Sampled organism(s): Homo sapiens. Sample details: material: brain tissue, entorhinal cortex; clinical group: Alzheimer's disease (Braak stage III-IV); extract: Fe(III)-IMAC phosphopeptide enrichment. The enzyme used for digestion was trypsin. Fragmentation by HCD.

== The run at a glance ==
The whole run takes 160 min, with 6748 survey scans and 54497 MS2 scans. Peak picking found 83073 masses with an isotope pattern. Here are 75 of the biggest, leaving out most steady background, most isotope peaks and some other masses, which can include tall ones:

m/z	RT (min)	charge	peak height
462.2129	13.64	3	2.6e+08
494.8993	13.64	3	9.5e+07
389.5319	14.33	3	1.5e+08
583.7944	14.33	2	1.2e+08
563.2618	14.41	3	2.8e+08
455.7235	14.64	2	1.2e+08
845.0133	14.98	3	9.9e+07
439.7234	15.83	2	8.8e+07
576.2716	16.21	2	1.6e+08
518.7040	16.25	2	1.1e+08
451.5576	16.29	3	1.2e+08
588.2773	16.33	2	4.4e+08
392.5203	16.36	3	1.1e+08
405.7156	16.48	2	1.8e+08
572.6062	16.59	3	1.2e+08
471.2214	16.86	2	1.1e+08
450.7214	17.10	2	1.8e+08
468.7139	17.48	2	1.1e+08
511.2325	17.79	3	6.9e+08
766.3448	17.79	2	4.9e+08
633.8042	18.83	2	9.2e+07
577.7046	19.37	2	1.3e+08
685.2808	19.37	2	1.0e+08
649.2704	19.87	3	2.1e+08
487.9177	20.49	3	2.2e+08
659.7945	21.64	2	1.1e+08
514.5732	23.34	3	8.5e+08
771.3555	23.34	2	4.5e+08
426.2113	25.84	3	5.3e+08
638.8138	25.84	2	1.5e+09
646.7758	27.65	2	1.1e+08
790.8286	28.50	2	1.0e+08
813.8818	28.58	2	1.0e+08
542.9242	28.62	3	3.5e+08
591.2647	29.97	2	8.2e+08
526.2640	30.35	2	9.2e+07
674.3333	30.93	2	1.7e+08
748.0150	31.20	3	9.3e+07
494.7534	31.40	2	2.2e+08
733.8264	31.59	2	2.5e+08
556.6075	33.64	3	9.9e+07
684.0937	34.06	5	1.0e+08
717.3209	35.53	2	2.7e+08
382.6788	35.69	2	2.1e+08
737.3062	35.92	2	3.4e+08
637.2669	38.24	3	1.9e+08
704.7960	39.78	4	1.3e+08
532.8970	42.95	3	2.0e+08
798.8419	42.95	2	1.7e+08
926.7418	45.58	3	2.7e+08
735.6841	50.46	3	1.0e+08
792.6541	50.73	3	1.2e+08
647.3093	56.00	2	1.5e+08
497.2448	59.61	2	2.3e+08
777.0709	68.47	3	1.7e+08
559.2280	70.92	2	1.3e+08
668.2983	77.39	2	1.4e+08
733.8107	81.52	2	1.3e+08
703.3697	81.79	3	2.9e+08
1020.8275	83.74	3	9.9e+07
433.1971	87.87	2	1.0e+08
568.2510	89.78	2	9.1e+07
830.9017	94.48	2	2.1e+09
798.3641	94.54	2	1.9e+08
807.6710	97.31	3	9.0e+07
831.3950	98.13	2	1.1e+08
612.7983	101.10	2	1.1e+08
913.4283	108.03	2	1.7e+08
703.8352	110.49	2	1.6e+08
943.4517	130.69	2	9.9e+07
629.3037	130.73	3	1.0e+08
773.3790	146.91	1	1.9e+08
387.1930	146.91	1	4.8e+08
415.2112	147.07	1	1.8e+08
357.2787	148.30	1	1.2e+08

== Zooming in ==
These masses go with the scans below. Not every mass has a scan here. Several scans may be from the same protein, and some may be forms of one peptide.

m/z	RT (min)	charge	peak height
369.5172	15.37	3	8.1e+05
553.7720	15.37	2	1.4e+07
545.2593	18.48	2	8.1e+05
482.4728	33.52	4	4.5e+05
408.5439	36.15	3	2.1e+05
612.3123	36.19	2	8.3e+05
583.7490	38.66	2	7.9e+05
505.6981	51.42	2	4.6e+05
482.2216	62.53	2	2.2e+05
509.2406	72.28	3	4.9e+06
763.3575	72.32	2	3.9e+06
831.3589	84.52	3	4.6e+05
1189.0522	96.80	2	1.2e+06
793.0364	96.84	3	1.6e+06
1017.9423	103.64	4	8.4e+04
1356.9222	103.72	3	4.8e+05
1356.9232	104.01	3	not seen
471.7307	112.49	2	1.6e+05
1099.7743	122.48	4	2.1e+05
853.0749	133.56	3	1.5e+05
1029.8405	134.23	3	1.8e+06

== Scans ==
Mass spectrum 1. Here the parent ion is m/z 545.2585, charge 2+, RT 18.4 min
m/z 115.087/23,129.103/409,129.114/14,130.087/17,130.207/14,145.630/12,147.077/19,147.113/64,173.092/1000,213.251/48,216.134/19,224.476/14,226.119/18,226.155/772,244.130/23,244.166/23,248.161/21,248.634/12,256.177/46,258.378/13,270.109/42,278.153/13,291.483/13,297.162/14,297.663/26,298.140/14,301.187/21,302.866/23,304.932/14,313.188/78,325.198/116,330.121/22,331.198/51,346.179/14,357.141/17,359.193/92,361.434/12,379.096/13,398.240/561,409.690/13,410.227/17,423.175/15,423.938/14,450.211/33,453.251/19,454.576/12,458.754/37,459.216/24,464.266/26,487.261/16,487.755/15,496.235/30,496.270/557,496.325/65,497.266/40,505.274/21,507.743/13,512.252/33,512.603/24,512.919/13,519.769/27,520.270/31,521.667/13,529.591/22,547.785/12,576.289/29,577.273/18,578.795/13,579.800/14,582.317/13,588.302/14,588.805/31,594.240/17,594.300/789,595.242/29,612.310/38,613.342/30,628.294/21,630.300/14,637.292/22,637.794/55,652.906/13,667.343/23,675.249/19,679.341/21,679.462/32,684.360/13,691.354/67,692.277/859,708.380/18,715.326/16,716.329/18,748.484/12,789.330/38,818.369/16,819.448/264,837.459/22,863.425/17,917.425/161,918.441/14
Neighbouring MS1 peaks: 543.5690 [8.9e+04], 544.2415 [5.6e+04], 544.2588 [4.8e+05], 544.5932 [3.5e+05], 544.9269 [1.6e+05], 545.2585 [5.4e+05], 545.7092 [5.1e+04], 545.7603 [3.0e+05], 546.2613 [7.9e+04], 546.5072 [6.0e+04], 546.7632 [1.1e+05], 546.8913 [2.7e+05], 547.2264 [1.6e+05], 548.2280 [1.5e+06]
Fragment matches: 129.114 (a1) | 173.092 (y2) | 226.155 (internal PK) | 256.177 (b2) | 270.109 (internal GPD) | 301.187 (y3) | 325.198 (b3-H3PO4) | 346.179 (b7-H3PO4 2+) | 398.240 (y4) | 410.227 (b8-H3PO4 2+) | 423.175 (b3) | 450.211 (b8-H2O 2+) | 458.754 (b9-H3PO4 2+) | 459.216 (b8 2+) | 496.235 (y5-NH3) | 496.270 (parent-H3PO4 2+) | 507.743 (b9 2+) | 594.300 (b6-H3PO4) | 667.343 (y7) | 675.249 (b6-NH3) | 691.354 (b7-H3PO4) | 692.277 (b6) | 789.330 (b7) | 819.448 (b8-H3PO4) | 917.425 (b8)
ID: RVS(ph)GPDPKPG (confidence 0.99)
Protein: Ubiquitin-like modifier-activating enzyme 1 (UBA1, P22314)

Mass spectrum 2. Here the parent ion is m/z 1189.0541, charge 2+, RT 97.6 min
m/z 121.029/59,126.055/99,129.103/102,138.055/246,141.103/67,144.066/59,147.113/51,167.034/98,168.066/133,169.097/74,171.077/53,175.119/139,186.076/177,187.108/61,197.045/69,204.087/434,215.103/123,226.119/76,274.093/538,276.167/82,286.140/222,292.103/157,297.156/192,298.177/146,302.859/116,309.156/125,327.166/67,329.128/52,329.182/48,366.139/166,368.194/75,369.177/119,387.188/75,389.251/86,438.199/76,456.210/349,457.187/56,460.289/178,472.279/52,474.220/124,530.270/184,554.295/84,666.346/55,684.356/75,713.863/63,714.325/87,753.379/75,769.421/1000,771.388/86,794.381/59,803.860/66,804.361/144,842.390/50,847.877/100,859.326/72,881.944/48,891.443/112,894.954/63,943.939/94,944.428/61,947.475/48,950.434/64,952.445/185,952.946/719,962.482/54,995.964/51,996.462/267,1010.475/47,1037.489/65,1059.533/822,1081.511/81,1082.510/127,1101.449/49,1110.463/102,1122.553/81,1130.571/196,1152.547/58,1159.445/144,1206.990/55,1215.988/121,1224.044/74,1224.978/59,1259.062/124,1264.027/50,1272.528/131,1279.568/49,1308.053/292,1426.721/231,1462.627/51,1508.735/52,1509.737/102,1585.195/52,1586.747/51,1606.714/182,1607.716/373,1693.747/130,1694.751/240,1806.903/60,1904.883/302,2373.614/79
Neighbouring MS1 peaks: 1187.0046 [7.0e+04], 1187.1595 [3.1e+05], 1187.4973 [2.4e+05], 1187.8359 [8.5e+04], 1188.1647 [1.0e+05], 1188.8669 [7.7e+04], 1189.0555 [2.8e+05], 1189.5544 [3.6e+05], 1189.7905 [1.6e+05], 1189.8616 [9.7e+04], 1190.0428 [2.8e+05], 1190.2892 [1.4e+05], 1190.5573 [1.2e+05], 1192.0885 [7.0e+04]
Fragment matches: 175.119 (y1) | 187.108 (a2) | 215.103 (b2) | 276.167 (y2) | 286.140 (b3) | 298.177 (internal SPI) | 369.177 (b4-H2O) | 387.188 (b4) | 389.251 (y3) | 456.210 (b5-H2O) | 460.289 (y4) | 474.220 (b5) | 666.346 (b7-H2O) | 684.356 (b7) | 753.379 (b8-H2O) | 769.421 (y7) | 771.388 (b8) | 803.860 (y14 2+) | 943.939 (y17-NH3 2+) | 950.434 (y8) | 952.445 (y17 2+) | 995.964 (y18 2+) | 1037.489 (y19-H2O 2+) | 1279.568 (y11) | 1508.735 (y14-H3PO4) | 1606.714 (y14) | 1693.747 (y15) | 1694.751 (y15 isotope)
ID: DVATSPISPTENNTT(ph)PPDALTR (confidence 0.95)
Protein: Serine/threonine-protein kinase PAK 1 (PAK1, Q13153)

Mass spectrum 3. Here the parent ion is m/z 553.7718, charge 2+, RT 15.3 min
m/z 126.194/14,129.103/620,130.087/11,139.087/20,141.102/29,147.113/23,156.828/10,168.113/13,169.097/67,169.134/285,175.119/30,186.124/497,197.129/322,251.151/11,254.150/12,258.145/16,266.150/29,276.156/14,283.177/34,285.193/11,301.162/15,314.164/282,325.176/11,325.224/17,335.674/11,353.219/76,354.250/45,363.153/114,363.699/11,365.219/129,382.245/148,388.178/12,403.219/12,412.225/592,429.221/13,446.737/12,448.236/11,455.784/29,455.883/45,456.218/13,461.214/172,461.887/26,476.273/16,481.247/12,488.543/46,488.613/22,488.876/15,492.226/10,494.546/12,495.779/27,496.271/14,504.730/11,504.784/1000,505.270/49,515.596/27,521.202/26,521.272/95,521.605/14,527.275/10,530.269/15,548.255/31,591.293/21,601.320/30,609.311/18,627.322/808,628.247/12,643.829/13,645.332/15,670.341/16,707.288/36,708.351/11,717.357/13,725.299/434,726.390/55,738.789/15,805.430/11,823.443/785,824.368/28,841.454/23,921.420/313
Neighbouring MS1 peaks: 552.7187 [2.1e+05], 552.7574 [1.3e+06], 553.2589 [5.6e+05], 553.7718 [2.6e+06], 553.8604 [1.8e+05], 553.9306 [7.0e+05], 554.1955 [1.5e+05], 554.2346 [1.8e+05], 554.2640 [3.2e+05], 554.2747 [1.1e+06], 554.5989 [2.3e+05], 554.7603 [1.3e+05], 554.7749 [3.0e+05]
Fragment matches: 168.113 (b2-H2O) | 169.097 (b2-NH3) | 169.134 (internal PV-CO) | 175.119 (y1) | 186.124 (b2) | 197.129 (internal PV) | 266.150 (b3-NH3) | 283.177 (b3) | 301.162 (y3-H3PO4) | 314.164 (y6-H3PO4 2+) | 325.224 (internal KPV) | 354.250 (a4) | 363.153 (y6 2+) | 363.699 (y7-H3PO4 2+) | 365.219 (b4-NH3) | 382.245 (b4) | 412.225 (y8-H3PO4 2+) | 429.221 (y4-H3PO4) | 461.214 (y8 2+) | 476.273 (y9-H3PO4 2+) | 504.784 (parent-H3PO4 2+) | 530.269 (y5-H3PO4) | 627.322 (y6-H3PO4) | 628.247 (y5) | 707.288 (y6-H2O) | 725.299 (y6) | 726.390 (y7-H3PO4) | 823.443 (y8-H3PO4) | 824.368 (y7) | 921.420 (y8)
ID: GKPVPTQGS(ph)R (confidence 0.95)
Protein: 2',3'-cyclic-nucleotide 3'-phosphodiesterase (CNP, P09543)

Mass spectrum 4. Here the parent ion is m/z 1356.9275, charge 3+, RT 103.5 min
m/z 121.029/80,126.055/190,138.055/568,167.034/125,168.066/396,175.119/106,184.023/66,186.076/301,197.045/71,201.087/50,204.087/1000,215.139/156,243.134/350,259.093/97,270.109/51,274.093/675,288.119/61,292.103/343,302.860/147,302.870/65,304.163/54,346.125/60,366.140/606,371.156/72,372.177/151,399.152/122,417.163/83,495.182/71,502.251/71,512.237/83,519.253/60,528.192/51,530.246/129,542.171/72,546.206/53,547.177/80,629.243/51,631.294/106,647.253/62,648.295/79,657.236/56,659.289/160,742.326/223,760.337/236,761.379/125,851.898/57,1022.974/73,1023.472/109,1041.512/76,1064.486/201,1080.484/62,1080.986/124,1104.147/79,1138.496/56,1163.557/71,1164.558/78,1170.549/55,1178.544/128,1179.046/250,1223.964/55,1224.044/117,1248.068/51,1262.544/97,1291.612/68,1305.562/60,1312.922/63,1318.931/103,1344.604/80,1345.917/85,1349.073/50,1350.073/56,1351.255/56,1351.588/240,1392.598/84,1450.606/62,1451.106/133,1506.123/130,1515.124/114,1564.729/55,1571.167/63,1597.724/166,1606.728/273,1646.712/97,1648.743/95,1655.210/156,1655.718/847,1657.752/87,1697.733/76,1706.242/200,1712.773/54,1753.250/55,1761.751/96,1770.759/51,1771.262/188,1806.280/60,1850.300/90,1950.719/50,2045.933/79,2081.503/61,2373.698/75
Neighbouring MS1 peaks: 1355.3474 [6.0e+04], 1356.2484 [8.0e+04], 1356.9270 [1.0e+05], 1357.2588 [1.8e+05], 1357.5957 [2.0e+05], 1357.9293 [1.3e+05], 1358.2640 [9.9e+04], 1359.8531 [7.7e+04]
Fragment matches: 175.119 (y1) | 215.139 (a2) | 243.134 (b2) | 270.109 (internal ESA-H2O) | 288.119 (internal ESA) | 304.163 (y2) | 346.125 (internal EES) | 372.177 (b3) | 417.163 (internal EESA) | 502.251 (a5) | 512.237 (b5-H2O) | 519.253 (y4) | 530.246 (b5) | 631.294 (a6) | 648.295 (y5) | 659.289 (b6) | 742.326 (b7-H2O) | 760.337 (b7) | 761.379 (y6) | 1022.974 (y17 2+) | 1023.472 (y17 2+ isotope) | 1041.512 (b10) | 1064.486 (y9) | 1080.484 (y18 2+) | 1080.986 (y18 2+ isotope) | 1163.557 (y10) | 1164.558 (y10 isotope) | 1170.549 (b11) | 1178.544 (y20 2+) | 1179.046 (y20 2+ isotope) | 1291.612 (y11) | 1305.562 (y22 2+) | 1349.073 (y23 2+) | 1351.255 (parent-NH3 3+) | 1351.588 (parent-NH3 3+ isotope) | 1392.598 (y24 2+) | 1506.123 (y26-NH3 2+) | 1564.729 (y13) | 1571.167 (y27 2+) | 1646.712 (y29-NH3 2+) | 1655.210 (y29 2+) | 1761.751 (y31-NH3 2+)
ID: IEESAETPALEDSSSS(ph)PVDSQQHSWQVSTDIENTER (confidence 0.75) / IEESAETPALEDSSS(ph)SPVDSQQHSWQVSTDIENTER (confidence 0.20)
Protein: Regulator of G-protein signaling 7-binding protein (RGS7BP, Q6MZT1)

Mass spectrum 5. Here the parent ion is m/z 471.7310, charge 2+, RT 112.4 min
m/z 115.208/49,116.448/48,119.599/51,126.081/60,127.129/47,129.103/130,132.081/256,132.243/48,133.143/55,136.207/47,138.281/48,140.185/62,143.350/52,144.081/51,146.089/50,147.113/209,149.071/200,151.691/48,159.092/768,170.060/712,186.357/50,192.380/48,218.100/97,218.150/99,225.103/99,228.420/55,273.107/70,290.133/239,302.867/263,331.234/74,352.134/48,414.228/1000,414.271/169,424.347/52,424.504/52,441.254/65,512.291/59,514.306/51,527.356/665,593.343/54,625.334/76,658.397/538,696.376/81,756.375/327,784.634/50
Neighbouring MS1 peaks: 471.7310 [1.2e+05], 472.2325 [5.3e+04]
Fragment matches: 129.103 (y1-H2O) | 147.113 (y1) | 159.092 (W immonium) | 218.150 (y2) | 290.133 (a2) | 331.234 (y3) | 414.271 (y4-H3PO4) | 527.356 (y5-H3PO4) | 625.334 (y5) | 658.397 (y6-H3PO4) | 756.375 (y6)
ID: WMLT(ph)LAK (confidence 0.99)
Protein: 2',3'-cyclic-nucleotide 3'-phosphodiesterase (CNP, P09543)

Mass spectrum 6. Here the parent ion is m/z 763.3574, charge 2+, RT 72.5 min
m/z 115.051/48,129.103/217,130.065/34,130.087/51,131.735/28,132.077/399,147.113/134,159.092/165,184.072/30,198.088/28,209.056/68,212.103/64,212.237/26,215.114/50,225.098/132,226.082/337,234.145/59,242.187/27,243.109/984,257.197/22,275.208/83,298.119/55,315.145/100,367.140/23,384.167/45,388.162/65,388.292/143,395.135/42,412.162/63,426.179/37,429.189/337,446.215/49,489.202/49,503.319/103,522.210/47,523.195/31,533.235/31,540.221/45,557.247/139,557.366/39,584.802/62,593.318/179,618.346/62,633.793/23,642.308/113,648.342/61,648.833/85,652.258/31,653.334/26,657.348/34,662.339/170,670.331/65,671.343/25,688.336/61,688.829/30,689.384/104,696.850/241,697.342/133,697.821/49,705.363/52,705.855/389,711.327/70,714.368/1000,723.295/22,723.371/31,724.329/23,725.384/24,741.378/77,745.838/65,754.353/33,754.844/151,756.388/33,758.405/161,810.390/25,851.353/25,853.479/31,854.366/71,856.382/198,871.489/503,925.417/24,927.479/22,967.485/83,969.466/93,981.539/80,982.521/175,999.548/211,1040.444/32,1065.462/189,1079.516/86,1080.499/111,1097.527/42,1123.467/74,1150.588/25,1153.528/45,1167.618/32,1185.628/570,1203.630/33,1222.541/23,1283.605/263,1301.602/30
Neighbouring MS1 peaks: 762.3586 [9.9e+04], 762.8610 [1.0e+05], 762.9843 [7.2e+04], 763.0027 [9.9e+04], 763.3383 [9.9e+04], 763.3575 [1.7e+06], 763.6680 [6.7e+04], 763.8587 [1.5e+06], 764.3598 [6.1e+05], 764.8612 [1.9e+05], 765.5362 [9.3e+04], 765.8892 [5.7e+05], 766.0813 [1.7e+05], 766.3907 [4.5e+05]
Fragment matches: 129.103 (y1-H2O) | 130.087 (y1-NH3) | 147.113 (y1) | 159.092 (W immonium) | 215.114 (a2) | 225.098 (b2-H2O) | 226.082 (b2-NH3) | 242.187 (internal LK) | 243.109 (b2) | 257.197 (y2-H2O) | 275.208 (y2) | 315.145 (internal QW) | 388.292 (y3) | 412.162 (b3-NH3) | 429.189 (b3) | 503.319 (y4) | 540.221 (b4-NH3) | 557.247 (b4) | 593.318 (y10-H3PO4 2+) | 618.346 (y5) | 633.793 (y10-NH3 2+) | 642.308 (y10 2+) | 657.348 (y11-H3PO4 2+) | 670.331 (b5) | 689.384 (y6) | 697.821 (y11-NH3 2+) | 714.368 (parent-H3PO4 2+) | 754.353 (parent-H2O 2+) | 754.844 (parent-NH3 2+) | 758.405 (y7-H3PO4) | 810.390 (b7-H3PO4) | 856.382 (y7) | 871.489 (y8-H3PO4) | 925.417 (b8-H3PO4) | 969.466 (y8) | 999.548 (y9-H3PO4) | 1040.444 (b9-H3PO4) | 1079.516 (y9-H2O) | 1080.499 (y9-NH3) | 1097.527 (y9) | 1153.528 (b10-H3PO4) | 1185.628 (y10-H3PO4) | 1283.605 (y10)
ID: NQWQLS(ph)ADDLKK (confidence 0.99)
Protein: 2',3'-cyclic-nucleotide 3'-phosphodiesterase (CNP, P09543)

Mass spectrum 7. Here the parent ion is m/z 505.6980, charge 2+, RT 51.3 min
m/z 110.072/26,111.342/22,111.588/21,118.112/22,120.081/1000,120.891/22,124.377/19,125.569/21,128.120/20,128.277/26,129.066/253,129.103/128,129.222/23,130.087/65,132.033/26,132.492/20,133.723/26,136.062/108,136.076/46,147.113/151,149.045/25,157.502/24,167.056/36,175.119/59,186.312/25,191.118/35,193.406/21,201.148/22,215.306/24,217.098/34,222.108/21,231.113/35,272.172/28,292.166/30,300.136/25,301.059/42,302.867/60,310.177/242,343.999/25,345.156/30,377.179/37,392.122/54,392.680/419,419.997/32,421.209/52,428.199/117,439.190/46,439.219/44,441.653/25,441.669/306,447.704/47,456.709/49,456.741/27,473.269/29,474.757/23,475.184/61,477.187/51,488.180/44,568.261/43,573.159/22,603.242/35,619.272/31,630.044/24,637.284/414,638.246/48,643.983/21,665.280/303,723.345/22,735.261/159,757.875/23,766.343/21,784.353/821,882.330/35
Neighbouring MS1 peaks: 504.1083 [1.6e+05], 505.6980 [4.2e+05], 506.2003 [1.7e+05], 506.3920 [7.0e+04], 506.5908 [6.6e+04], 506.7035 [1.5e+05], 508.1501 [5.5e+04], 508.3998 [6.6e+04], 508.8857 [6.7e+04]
Fragment matches: 120.081 (F immonium) | 129.066 (b2) | 129.103 (y1-H2O) | 130.087 (y1-NH3) | 136.076 (Y immonium) | 147.113 (y1) | 292.166 (y2-H2O) | 310.177 (y2) | 345.156 (b4-H3PO4) | 392.680 (y6-H3PO4 2+) | 421.209 (y3-H2O) | 428.199 (y7-H3PO4 2+) | 439.219 (y3) | 441.669 (y6 2+) | 456.709 (parent-H3PO4 2+) | 477.187 (y7 2+) | 568.261 (y4) | 573.159 (internal FS(ph)EE) | 603.242 (b6-H3PO4) | 637.284 (y5-H3PO4) | 735.261 (y5) | 784.353 (y6-H3PO4) | 882.330 (y6)
ID: GAFS(ph)EEYK (confidence 0.99)
Protein: 2',3'-cyclic-nucleotide 3'-phosphodiesterase (CNP, P09543)

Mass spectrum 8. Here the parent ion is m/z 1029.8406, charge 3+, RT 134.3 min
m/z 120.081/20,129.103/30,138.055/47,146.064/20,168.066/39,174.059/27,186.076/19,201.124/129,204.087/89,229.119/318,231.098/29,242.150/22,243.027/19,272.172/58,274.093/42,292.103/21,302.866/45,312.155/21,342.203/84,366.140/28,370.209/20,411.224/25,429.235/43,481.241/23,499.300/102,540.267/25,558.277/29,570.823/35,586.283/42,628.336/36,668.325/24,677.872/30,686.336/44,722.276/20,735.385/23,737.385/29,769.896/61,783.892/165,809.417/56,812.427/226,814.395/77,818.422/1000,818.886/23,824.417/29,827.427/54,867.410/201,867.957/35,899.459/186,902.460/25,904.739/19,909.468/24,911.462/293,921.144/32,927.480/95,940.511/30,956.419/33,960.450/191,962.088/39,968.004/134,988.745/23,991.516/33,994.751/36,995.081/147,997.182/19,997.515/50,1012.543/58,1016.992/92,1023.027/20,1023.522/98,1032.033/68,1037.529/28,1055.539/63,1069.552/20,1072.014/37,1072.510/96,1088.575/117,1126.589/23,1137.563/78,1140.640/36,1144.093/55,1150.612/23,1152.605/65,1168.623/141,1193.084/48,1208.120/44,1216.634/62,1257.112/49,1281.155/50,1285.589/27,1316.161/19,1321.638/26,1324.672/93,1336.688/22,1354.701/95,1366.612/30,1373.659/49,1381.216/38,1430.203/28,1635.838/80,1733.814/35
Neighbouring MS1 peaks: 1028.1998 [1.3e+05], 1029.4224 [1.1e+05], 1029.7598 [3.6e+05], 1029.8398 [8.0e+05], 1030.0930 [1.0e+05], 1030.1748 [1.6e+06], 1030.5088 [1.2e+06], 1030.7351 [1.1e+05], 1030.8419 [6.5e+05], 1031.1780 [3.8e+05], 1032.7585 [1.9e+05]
Fragment matches: 201.124 (a2) | 229.119 (b2) | 242.150 (internal QL) | 272.172 (y2) | 342.203 (b3) | 370.209 (internal QQL) | 411.224 (b4-H2O) | 429.235 (b4) | 499.300 (y4) | 540.267 (b5-H2O) | 558.277 (b5) | 570.823 (y10 2+) | 628.336 (y11 2+) | 668.325 (b6-H2O) | 677.872 (y12 2+) | 686.336 (b6) | 722.276 (internal PS(ph)DVDK) | 735.385 (y13 2+) | 769.896 (y14-H3PO4 2+) | 812.427 (y7) | 814.395 (b7) | 818.422 (y15-H3PO4 2+) | 818.886 (y14 2+) | 867.410 (y15 2+) | 899.459 (y8) | 909.468 (b8-H2O) | 911.462 (y16-H3PO4 2+) | 927.480 (b8) | 960.450 (y16 2+) | 968.004 (y17-H3PO4 2+) | 997.182 (parent-H3PO4 3+) | 997.515 (parent-H3PO4 3+ isotope) | 1012.543 (y9) | 1016.992 (y17 2+) | 1032.033 (y18-H3PO4 2+) | 1037.529 (b9-H2O) | 1055.539 (b9) | 1072.014 (y18-H2O 2+) | 1072.510 (y18-NH3 2+) | 1088.575 (y19-H3PO4 2+) | 1137.563 (y19 2+) | 1140.640 (y10) | 1150.612 (b10-H2O) | 1152.605 (y20-H3PO4 2+) | 1168.623 (b10) | 1193.084 (y20-NH3 2+) | 1216.634 (y21-H3PO4 2+) | 1257.112 (y21-NH3 2+) | 1281.155 (y22-H3PO4 2+) | 1321.638 (y22-NH3 2+) | 1324.672 (y23-H3PO4 2+) | 1336.688 (b11-H2O) | 1354.701 (b11) | 1373.659 (y23 2+) | 1381.216 (y24-H3PO4 2+) | 1430.203 (y24 2+) | 1635.838 (y15-H3PO4) | 1733.814 (y15)
ID: VELSEQQLQLWPS(ph)DVDKLSPTDNLPR (confidence 0.99)
Protein: 2',3'-cyclic-nucleotide 3'-phosphodiesterase (CNP, P09543)

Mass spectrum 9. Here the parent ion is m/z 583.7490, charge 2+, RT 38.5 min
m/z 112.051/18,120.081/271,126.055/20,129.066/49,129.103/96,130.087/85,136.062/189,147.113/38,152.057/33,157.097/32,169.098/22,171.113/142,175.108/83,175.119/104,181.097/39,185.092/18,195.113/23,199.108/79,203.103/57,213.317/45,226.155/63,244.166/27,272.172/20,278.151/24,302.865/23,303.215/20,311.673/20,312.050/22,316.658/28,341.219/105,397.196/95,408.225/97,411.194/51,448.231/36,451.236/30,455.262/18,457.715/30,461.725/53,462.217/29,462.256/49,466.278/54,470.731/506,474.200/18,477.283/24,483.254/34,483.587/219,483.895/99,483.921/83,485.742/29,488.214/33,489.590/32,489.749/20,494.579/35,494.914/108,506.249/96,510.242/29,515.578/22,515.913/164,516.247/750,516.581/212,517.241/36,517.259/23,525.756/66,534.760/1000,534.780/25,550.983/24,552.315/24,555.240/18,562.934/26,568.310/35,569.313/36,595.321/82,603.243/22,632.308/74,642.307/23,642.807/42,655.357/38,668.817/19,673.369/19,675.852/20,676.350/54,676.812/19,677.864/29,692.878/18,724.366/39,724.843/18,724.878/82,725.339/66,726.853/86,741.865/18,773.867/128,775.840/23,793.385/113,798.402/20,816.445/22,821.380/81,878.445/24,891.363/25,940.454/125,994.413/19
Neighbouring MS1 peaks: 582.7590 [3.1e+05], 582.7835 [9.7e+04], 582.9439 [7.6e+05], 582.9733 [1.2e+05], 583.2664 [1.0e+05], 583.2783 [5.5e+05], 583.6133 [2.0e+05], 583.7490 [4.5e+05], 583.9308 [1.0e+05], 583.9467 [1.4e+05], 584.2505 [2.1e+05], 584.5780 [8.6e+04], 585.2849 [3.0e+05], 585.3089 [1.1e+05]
Relative to scan 7, the neutral mass is about 156.10 Da heavier. Recurring here: that scan's b2. Shifted by that mass: scan 7's y1 to 303.215 (y2 here), y2 to 466.278 (y3 here), y3 to 595.321 (y4 here), y4 to 724.366 (y5 here), y5 to 891.363 (y6 here).
Fragment matches: 120.081 (F immonium) | 129.066 (b2) | 175.119 (y1) | 303.215 (y2) | 397.196 (y6-H3PO4 2+) | 466.278 (y3) | 470.731 (y7-H3PO4 2+) | 474.200 (b5-H3PO4) | 506.249 (y8-H3PO4 2+) | 534.760 (parent-H3PO4 2+) | 555.240 (y8 2+) | 595.321 (y4) | 603.243 (b6-H3PO4) | 724.366 (y5) | 793.385 (y6-H3PO4) | 891.363 (y6) | 940.454 (y7-H3PO4)
ID: GAFS(ph)EEYKR (confidence 0.99)
Protein: 2',3'-cyclic-nucleotide 3'-phosphodiesterase (CNP, P09543)

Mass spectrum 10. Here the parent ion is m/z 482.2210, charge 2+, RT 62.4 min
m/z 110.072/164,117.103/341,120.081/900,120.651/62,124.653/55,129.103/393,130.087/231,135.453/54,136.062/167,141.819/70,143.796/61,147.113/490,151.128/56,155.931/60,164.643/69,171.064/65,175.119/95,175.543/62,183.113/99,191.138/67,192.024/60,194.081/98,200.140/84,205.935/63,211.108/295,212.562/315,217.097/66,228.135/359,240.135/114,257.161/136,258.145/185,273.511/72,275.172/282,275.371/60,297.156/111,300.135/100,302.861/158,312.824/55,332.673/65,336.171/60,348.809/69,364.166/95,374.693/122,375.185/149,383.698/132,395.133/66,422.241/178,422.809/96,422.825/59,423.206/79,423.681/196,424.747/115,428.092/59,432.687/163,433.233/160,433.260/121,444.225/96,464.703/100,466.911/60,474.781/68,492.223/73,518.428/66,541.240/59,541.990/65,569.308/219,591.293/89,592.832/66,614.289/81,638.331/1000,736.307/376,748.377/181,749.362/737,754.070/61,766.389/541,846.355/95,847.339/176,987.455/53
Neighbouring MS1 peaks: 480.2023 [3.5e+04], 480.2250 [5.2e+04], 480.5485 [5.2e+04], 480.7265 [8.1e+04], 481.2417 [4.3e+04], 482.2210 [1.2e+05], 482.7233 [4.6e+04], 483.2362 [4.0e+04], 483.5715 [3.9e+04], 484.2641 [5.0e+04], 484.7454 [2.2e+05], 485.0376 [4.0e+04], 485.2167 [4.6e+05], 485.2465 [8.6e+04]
Fragment matches: 120.081 (F immonium) | 129.103 (y1-H2O) | 130.087 (y1-NH3) | 147.113 (y1) | 200.140 (a2) | 211.108 (b2-NH3) | 228.135 (b2) | 257.161 (y2-H2O) | 258.145 (y2-NH3) | 275.172 (y2) | 297.156 (b3-H3PO4) | 383.698 (y6-H3PO4 2+) | 395.133 (b3) | 422.241 (y3) | 423.206 (internal FFQ) | 423.681 (y6-H2O 2+) | 432.687 (y6 2+) | 433.233 (parent-H3PO4 2+) | 444.225 (b4-H3PO4) | 569.308 (y4) | 591.293 (b5-H3PO4) | 638.331 (y5-H3PO4) | 736.307 (y5) | 766.389 (y6-H3PO4) | 846.355 (y6-H2O) | 847.339 (y6-NH3)
ID: VQS(ph)FFQK (confidence 0.99)
Protein: Phosphatidylinositol 4-phosphate 3-kinase C2 domain-containing subunit alpha (PIK3C2A, O00443)

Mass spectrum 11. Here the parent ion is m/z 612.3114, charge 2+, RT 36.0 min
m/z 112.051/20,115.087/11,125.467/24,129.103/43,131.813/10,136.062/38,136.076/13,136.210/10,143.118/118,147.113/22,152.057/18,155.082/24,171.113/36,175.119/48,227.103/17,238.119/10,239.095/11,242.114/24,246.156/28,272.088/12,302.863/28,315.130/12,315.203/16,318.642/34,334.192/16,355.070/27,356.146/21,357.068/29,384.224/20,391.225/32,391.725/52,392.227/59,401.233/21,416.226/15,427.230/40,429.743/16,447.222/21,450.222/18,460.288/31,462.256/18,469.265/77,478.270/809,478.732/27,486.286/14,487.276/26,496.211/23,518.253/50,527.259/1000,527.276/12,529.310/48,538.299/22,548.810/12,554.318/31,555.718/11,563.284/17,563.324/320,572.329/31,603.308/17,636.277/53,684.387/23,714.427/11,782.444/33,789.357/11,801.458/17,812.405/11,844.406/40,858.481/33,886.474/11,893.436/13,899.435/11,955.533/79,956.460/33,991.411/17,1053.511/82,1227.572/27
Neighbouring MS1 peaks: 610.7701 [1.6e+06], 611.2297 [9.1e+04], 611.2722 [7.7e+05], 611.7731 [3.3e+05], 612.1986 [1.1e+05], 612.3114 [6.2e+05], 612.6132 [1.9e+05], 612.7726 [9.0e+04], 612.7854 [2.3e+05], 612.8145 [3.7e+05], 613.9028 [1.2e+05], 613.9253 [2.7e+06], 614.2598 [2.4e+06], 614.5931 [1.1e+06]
Fragment matches: 143.118 (a2) | 155.082 (internal PG) | 171.113 (b2) | 175.119 (y1) | 242.114 (internal PGS) | 246.156 (y2) | 401.233 (y8-H3PO4 2+) | 427.230 (internal PGSGK) | 429.743 (y9-H3PO4 2+) | 450.222 (y8 2+) | 460.288 (y4) | 478.270 (y10-H3PO4 2+) | 478.732 (y9 2+) | 518.253 (y10-H2O 2+) | 527.259 (y10 2+) | 529.310 (y5-H3PO4) | 563.324 (parent-H3PO4 2+) | 603.308 (parent-H2O 2+) | 714.427 (y7-H3PO4) | 801.458 (y8-H3PO4) | 812.405 (y7) | 858.481 (y9-H3PO4) | 899.435 (y8) | 955.533 (y10-H3PO4) | 956.460 (y9) | 1053.511 (y10)
ID: GLPGSGKS(ph)TLAR (confidence 0.95)
Protein: 2',3'-cyclic-nucleotide 3'-phosphodiesterase (CNP, P09543)

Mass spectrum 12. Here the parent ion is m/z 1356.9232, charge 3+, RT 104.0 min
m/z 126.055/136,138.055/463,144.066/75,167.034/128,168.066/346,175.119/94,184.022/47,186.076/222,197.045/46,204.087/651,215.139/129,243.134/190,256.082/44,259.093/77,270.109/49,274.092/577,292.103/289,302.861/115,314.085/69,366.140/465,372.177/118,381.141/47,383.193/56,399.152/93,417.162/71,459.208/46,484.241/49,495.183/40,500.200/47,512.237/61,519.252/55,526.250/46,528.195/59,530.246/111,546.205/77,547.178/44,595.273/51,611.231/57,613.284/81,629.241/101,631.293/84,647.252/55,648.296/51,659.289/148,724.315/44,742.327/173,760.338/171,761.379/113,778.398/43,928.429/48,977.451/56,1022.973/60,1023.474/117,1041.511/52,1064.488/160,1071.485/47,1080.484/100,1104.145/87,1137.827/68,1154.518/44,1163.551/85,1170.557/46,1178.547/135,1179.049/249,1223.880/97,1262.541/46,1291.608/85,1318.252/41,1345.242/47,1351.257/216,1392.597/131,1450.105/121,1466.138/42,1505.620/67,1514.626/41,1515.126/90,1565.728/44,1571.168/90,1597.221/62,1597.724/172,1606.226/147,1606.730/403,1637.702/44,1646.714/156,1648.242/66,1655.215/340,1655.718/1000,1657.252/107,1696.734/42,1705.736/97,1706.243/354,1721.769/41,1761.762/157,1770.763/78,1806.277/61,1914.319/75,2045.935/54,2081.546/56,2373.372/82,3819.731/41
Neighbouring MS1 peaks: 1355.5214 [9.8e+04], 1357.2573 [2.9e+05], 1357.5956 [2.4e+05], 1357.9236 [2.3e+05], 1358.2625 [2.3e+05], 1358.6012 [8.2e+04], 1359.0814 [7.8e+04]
Fragment matches: 175.119 (y1) | 215.139 (a2) | 243.134 (b2) | 372.177 (b3) | 417.162 (internal EESA) | 459.208 (b4) | 512.237 (b5-H2O) | 519.252 (y4) | 526.250 (internal PALED) | 530.246 (b5) | 613.284 (internal PALEDS) | 631.293 (a6) | 648.296 (y5) | 659.289 (b6) | 742.327 (b7-H2O) | 760.338 (b7) | 761.379 (y6) | 928.429 (b9) | 977.451 (y8) | 1022.973 (y17 2+) | 1023.474 (y17 2+ isotope) | 1041.511 (b10) | 1064.488 (y9) | 1071.485 (y18-H2O 2+) | 1080.484 (y18 2+) | 1163.551 (y10) | 1170.557 (b11) | 1178.547 (y20 2+) | 1179.049 (y20 2+ isotope) | 1291.608 (y11) | 1351.257 (parent-NH3 3+) | 1392.597 (y24 2+) | 1450.105 (y25 2+) | 1505.620 (y26-H2O 2+) | 1514.626 (y26 2+) | 1515.126 (y26 2+ isotope) | 1571.168 (y27 2+) | 1606.226 (y29-H3PO4 2+) | 1606.730 (y29-H3PO4 2+ isotope) | 1646.714 (y29-NH3 2+) | 1655.215 (y29 2+) | 1655.718 (y29 2+ isotope) | 1696.734 (y30-H2O 2+) | 1705.736 (y30 2+) | 1706.243 (y30 2+ isotope)
ID: IEESAETPALEDSSSS(ph)PVDSQQHSWQVSTDIENTER (confidence 0.60) / IEESAETPALEDSSS(ph)SPVDSQQHSWQVSTDIENTER (confidence 0.15) / IEESAETPALEDSS(ph)SSPVDSQQHSWQVSTDIENTER (confidence 0.15) / IEESAETPALEDS(ph)SSSPVDSQQHSWQVSTDIENTER (confidence 0.05)
Protein: Regulator of G-protein signaling 7-binding protein (RGS7BP, Q6MZT1)

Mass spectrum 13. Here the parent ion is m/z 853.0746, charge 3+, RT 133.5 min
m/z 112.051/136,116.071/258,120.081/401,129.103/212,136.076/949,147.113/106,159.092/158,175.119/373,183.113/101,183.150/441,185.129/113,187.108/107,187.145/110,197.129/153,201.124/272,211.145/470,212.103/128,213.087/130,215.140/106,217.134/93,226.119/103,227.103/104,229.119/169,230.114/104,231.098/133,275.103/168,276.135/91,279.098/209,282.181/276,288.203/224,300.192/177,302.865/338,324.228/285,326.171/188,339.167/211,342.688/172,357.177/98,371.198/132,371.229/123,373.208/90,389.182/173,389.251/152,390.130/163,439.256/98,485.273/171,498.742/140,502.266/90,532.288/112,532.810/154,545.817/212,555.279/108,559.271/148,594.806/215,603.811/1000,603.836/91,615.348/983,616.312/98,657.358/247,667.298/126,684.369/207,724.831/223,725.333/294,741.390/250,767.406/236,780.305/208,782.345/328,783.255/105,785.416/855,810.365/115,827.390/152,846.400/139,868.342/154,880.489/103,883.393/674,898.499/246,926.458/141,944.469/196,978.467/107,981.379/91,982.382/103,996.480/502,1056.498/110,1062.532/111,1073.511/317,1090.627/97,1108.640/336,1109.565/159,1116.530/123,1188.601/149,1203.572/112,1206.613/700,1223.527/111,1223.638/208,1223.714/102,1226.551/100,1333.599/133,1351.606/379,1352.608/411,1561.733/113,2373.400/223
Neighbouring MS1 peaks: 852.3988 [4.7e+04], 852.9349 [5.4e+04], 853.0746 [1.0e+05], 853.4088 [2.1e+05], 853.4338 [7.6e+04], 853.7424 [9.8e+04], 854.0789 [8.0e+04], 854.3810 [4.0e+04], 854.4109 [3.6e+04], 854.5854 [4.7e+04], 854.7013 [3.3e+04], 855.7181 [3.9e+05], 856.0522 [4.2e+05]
Fragment matches: no ion series assigned
ID: unidentified

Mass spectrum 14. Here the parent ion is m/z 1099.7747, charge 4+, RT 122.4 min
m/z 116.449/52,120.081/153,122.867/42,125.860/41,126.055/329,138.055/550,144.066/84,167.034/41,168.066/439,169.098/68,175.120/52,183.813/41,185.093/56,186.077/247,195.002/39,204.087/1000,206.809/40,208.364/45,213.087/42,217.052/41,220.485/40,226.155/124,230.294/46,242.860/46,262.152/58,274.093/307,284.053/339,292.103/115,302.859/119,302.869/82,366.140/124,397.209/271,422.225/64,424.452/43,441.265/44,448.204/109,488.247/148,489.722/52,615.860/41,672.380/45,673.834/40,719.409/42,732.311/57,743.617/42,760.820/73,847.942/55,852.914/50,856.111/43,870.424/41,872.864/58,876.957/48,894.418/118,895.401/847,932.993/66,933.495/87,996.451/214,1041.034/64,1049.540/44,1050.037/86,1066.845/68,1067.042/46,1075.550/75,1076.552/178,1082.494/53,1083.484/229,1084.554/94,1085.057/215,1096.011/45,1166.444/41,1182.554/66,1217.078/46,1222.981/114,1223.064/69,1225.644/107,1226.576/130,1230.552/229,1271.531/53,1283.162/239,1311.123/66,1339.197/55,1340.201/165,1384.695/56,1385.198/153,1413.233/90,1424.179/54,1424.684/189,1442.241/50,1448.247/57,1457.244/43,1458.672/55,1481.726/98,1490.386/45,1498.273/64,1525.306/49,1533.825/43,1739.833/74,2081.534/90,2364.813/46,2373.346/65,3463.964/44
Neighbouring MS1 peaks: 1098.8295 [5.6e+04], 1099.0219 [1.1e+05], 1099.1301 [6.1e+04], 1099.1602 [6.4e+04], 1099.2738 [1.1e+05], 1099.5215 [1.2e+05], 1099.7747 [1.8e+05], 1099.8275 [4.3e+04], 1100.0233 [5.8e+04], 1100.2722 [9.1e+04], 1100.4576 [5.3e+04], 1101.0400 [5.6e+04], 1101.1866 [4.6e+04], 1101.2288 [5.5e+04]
Fragment matches: no ion series assigned
ID: unknown

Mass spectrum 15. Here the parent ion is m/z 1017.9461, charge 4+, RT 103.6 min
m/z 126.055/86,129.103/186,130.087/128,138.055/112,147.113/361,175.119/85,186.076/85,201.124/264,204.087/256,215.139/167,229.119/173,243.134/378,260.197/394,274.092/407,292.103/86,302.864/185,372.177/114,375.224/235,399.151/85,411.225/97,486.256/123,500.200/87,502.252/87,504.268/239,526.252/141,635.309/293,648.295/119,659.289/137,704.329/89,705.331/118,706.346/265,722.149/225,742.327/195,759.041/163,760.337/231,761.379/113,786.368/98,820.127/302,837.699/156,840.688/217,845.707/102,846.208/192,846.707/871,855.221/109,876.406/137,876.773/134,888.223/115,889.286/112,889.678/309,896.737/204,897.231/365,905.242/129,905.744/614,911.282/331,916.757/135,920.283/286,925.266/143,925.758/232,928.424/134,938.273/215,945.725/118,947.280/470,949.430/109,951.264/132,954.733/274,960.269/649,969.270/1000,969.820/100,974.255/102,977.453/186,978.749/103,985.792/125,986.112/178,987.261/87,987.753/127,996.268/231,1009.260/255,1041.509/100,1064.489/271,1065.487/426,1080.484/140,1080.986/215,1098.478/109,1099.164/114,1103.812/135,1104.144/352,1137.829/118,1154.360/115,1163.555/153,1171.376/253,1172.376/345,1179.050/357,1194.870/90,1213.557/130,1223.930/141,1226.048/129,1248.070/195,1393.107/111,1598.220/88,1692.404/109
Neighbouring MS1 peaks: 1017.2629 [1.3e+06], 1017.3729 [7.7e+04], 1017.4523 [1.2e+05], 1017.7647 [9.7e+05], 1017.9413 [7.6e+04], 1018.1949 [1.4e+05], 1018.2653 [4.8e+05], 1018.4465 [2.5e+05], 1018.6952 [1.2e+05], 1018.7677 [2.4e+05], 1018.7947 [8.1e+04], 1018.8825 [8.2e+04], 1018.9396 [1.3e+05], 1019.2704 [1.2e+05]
Fragment matches: 175.119 (y1) | 215.139 (a2) | 243.134 (b2) | 372.177 (b3) | 648.295 (y5) | 659.289 (b6) | 742.327 (b7-H2O) | 760.337 (b7) | 761.379 (y6) | 876.406 (y7) | 928.424 (b9) | 977.453 (y8) | 1041.509 (b10) | 1064.489 (y9) | 1080.484 (y18 2+) | 1080.986 (y18 2+ isotope) | 1103.812 (y29 3+) | 1104.144 (y29 3+ isotope) | 1163.555 (y10)
ID: IEESAETPALEDSSSS(ph)PVDSQQHSWQVSTDIENTER (confidence 0.45) / IEESAETPALEDS(ph)SSSPVDSQQHSWQVSTDIENTER (confidence 0.15) / IEESAETPALEDSSS(ph)SPVDSQQHSWQVSTDIENTER (confidence 0.15) / IEESAETPALEDSS(ph)SSPVDSQQHSWQVSTDIENTER (confidence 0.15)
Protein: Regulator of G-protein signaling 7-binding protein (RGS7BP, Q6MZT1)

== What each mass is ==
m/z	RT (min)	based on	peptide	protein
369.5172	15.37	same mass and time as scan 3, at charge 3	GKPVPTQGS(ph)R	CNP
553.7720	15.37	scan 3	GKPVPTQGS(ph)R	CNP
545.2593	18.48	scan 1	RVS(ph)GPDPKPG	UBA1
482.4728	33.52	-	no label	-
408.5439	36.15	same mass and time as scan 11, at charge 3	GLPGSGKS(ph)TLAR	CNP
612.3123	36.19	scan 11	GLPGSGKS(ph)TLAR	CNP
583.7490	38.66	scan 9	GAFS(ph)EEYKR	CNP
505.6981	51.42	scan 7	GAFS(ph)EEYK	CNP
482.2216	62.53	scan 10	VQS(ph)FFQK	PIK3C2A
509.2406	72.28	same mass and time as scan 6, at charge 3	NQWQLS(ph)ADDLKK	CNP
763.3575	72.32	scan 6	NQWQLS(ph)ADDLKK	CNP
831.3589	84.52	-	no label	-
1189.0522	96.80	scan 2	DVATSPISPTENNTT(ph)PPDALTR	PAK1
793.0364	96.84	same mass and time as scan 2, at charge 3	DVATSPISPTENNTT(ph)PPDALTR	PAK1
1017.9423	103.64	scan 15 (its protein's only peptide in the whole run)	IEESAETPALEDSSSS(ph)PVDSQQHSWQVSTDIENTER (site uncertain)	RGS7BP (rests on one peptide)
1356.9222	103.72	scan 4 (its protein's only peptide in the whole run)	IEESAETPALEDSSSS(ph)PVDSQQHSWQVSTDIENTER (site uncertain)	RGS7BP (rests on one peptide)
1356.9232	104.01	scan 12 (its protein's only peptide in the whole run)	IEESAETPALEDSSSS(ph)PVDSQQHSWQVSTDIENTER (site uncertain)	RGS7BP (rests on one peptide)
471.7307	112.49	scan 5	WMLT(ph)LAK	CNP
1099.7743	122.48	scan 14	no label	-
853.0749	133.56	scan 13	no label	-
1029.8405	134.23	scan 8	VELSEQQLQLWPS(ph)DVDKLSPTDNLPR	CNP

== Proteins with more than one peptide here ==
- Scans 3, 5, 6, 7, 8, 9 and 11: 7 peptides of 2',3'-cyclic-nucleotide 3'-phosphodiesterase (CNP, P09543). These scans cover residues 57-68, 94-102, 165-176, 300-325, 380-386 and 401-410 of its 421 residues.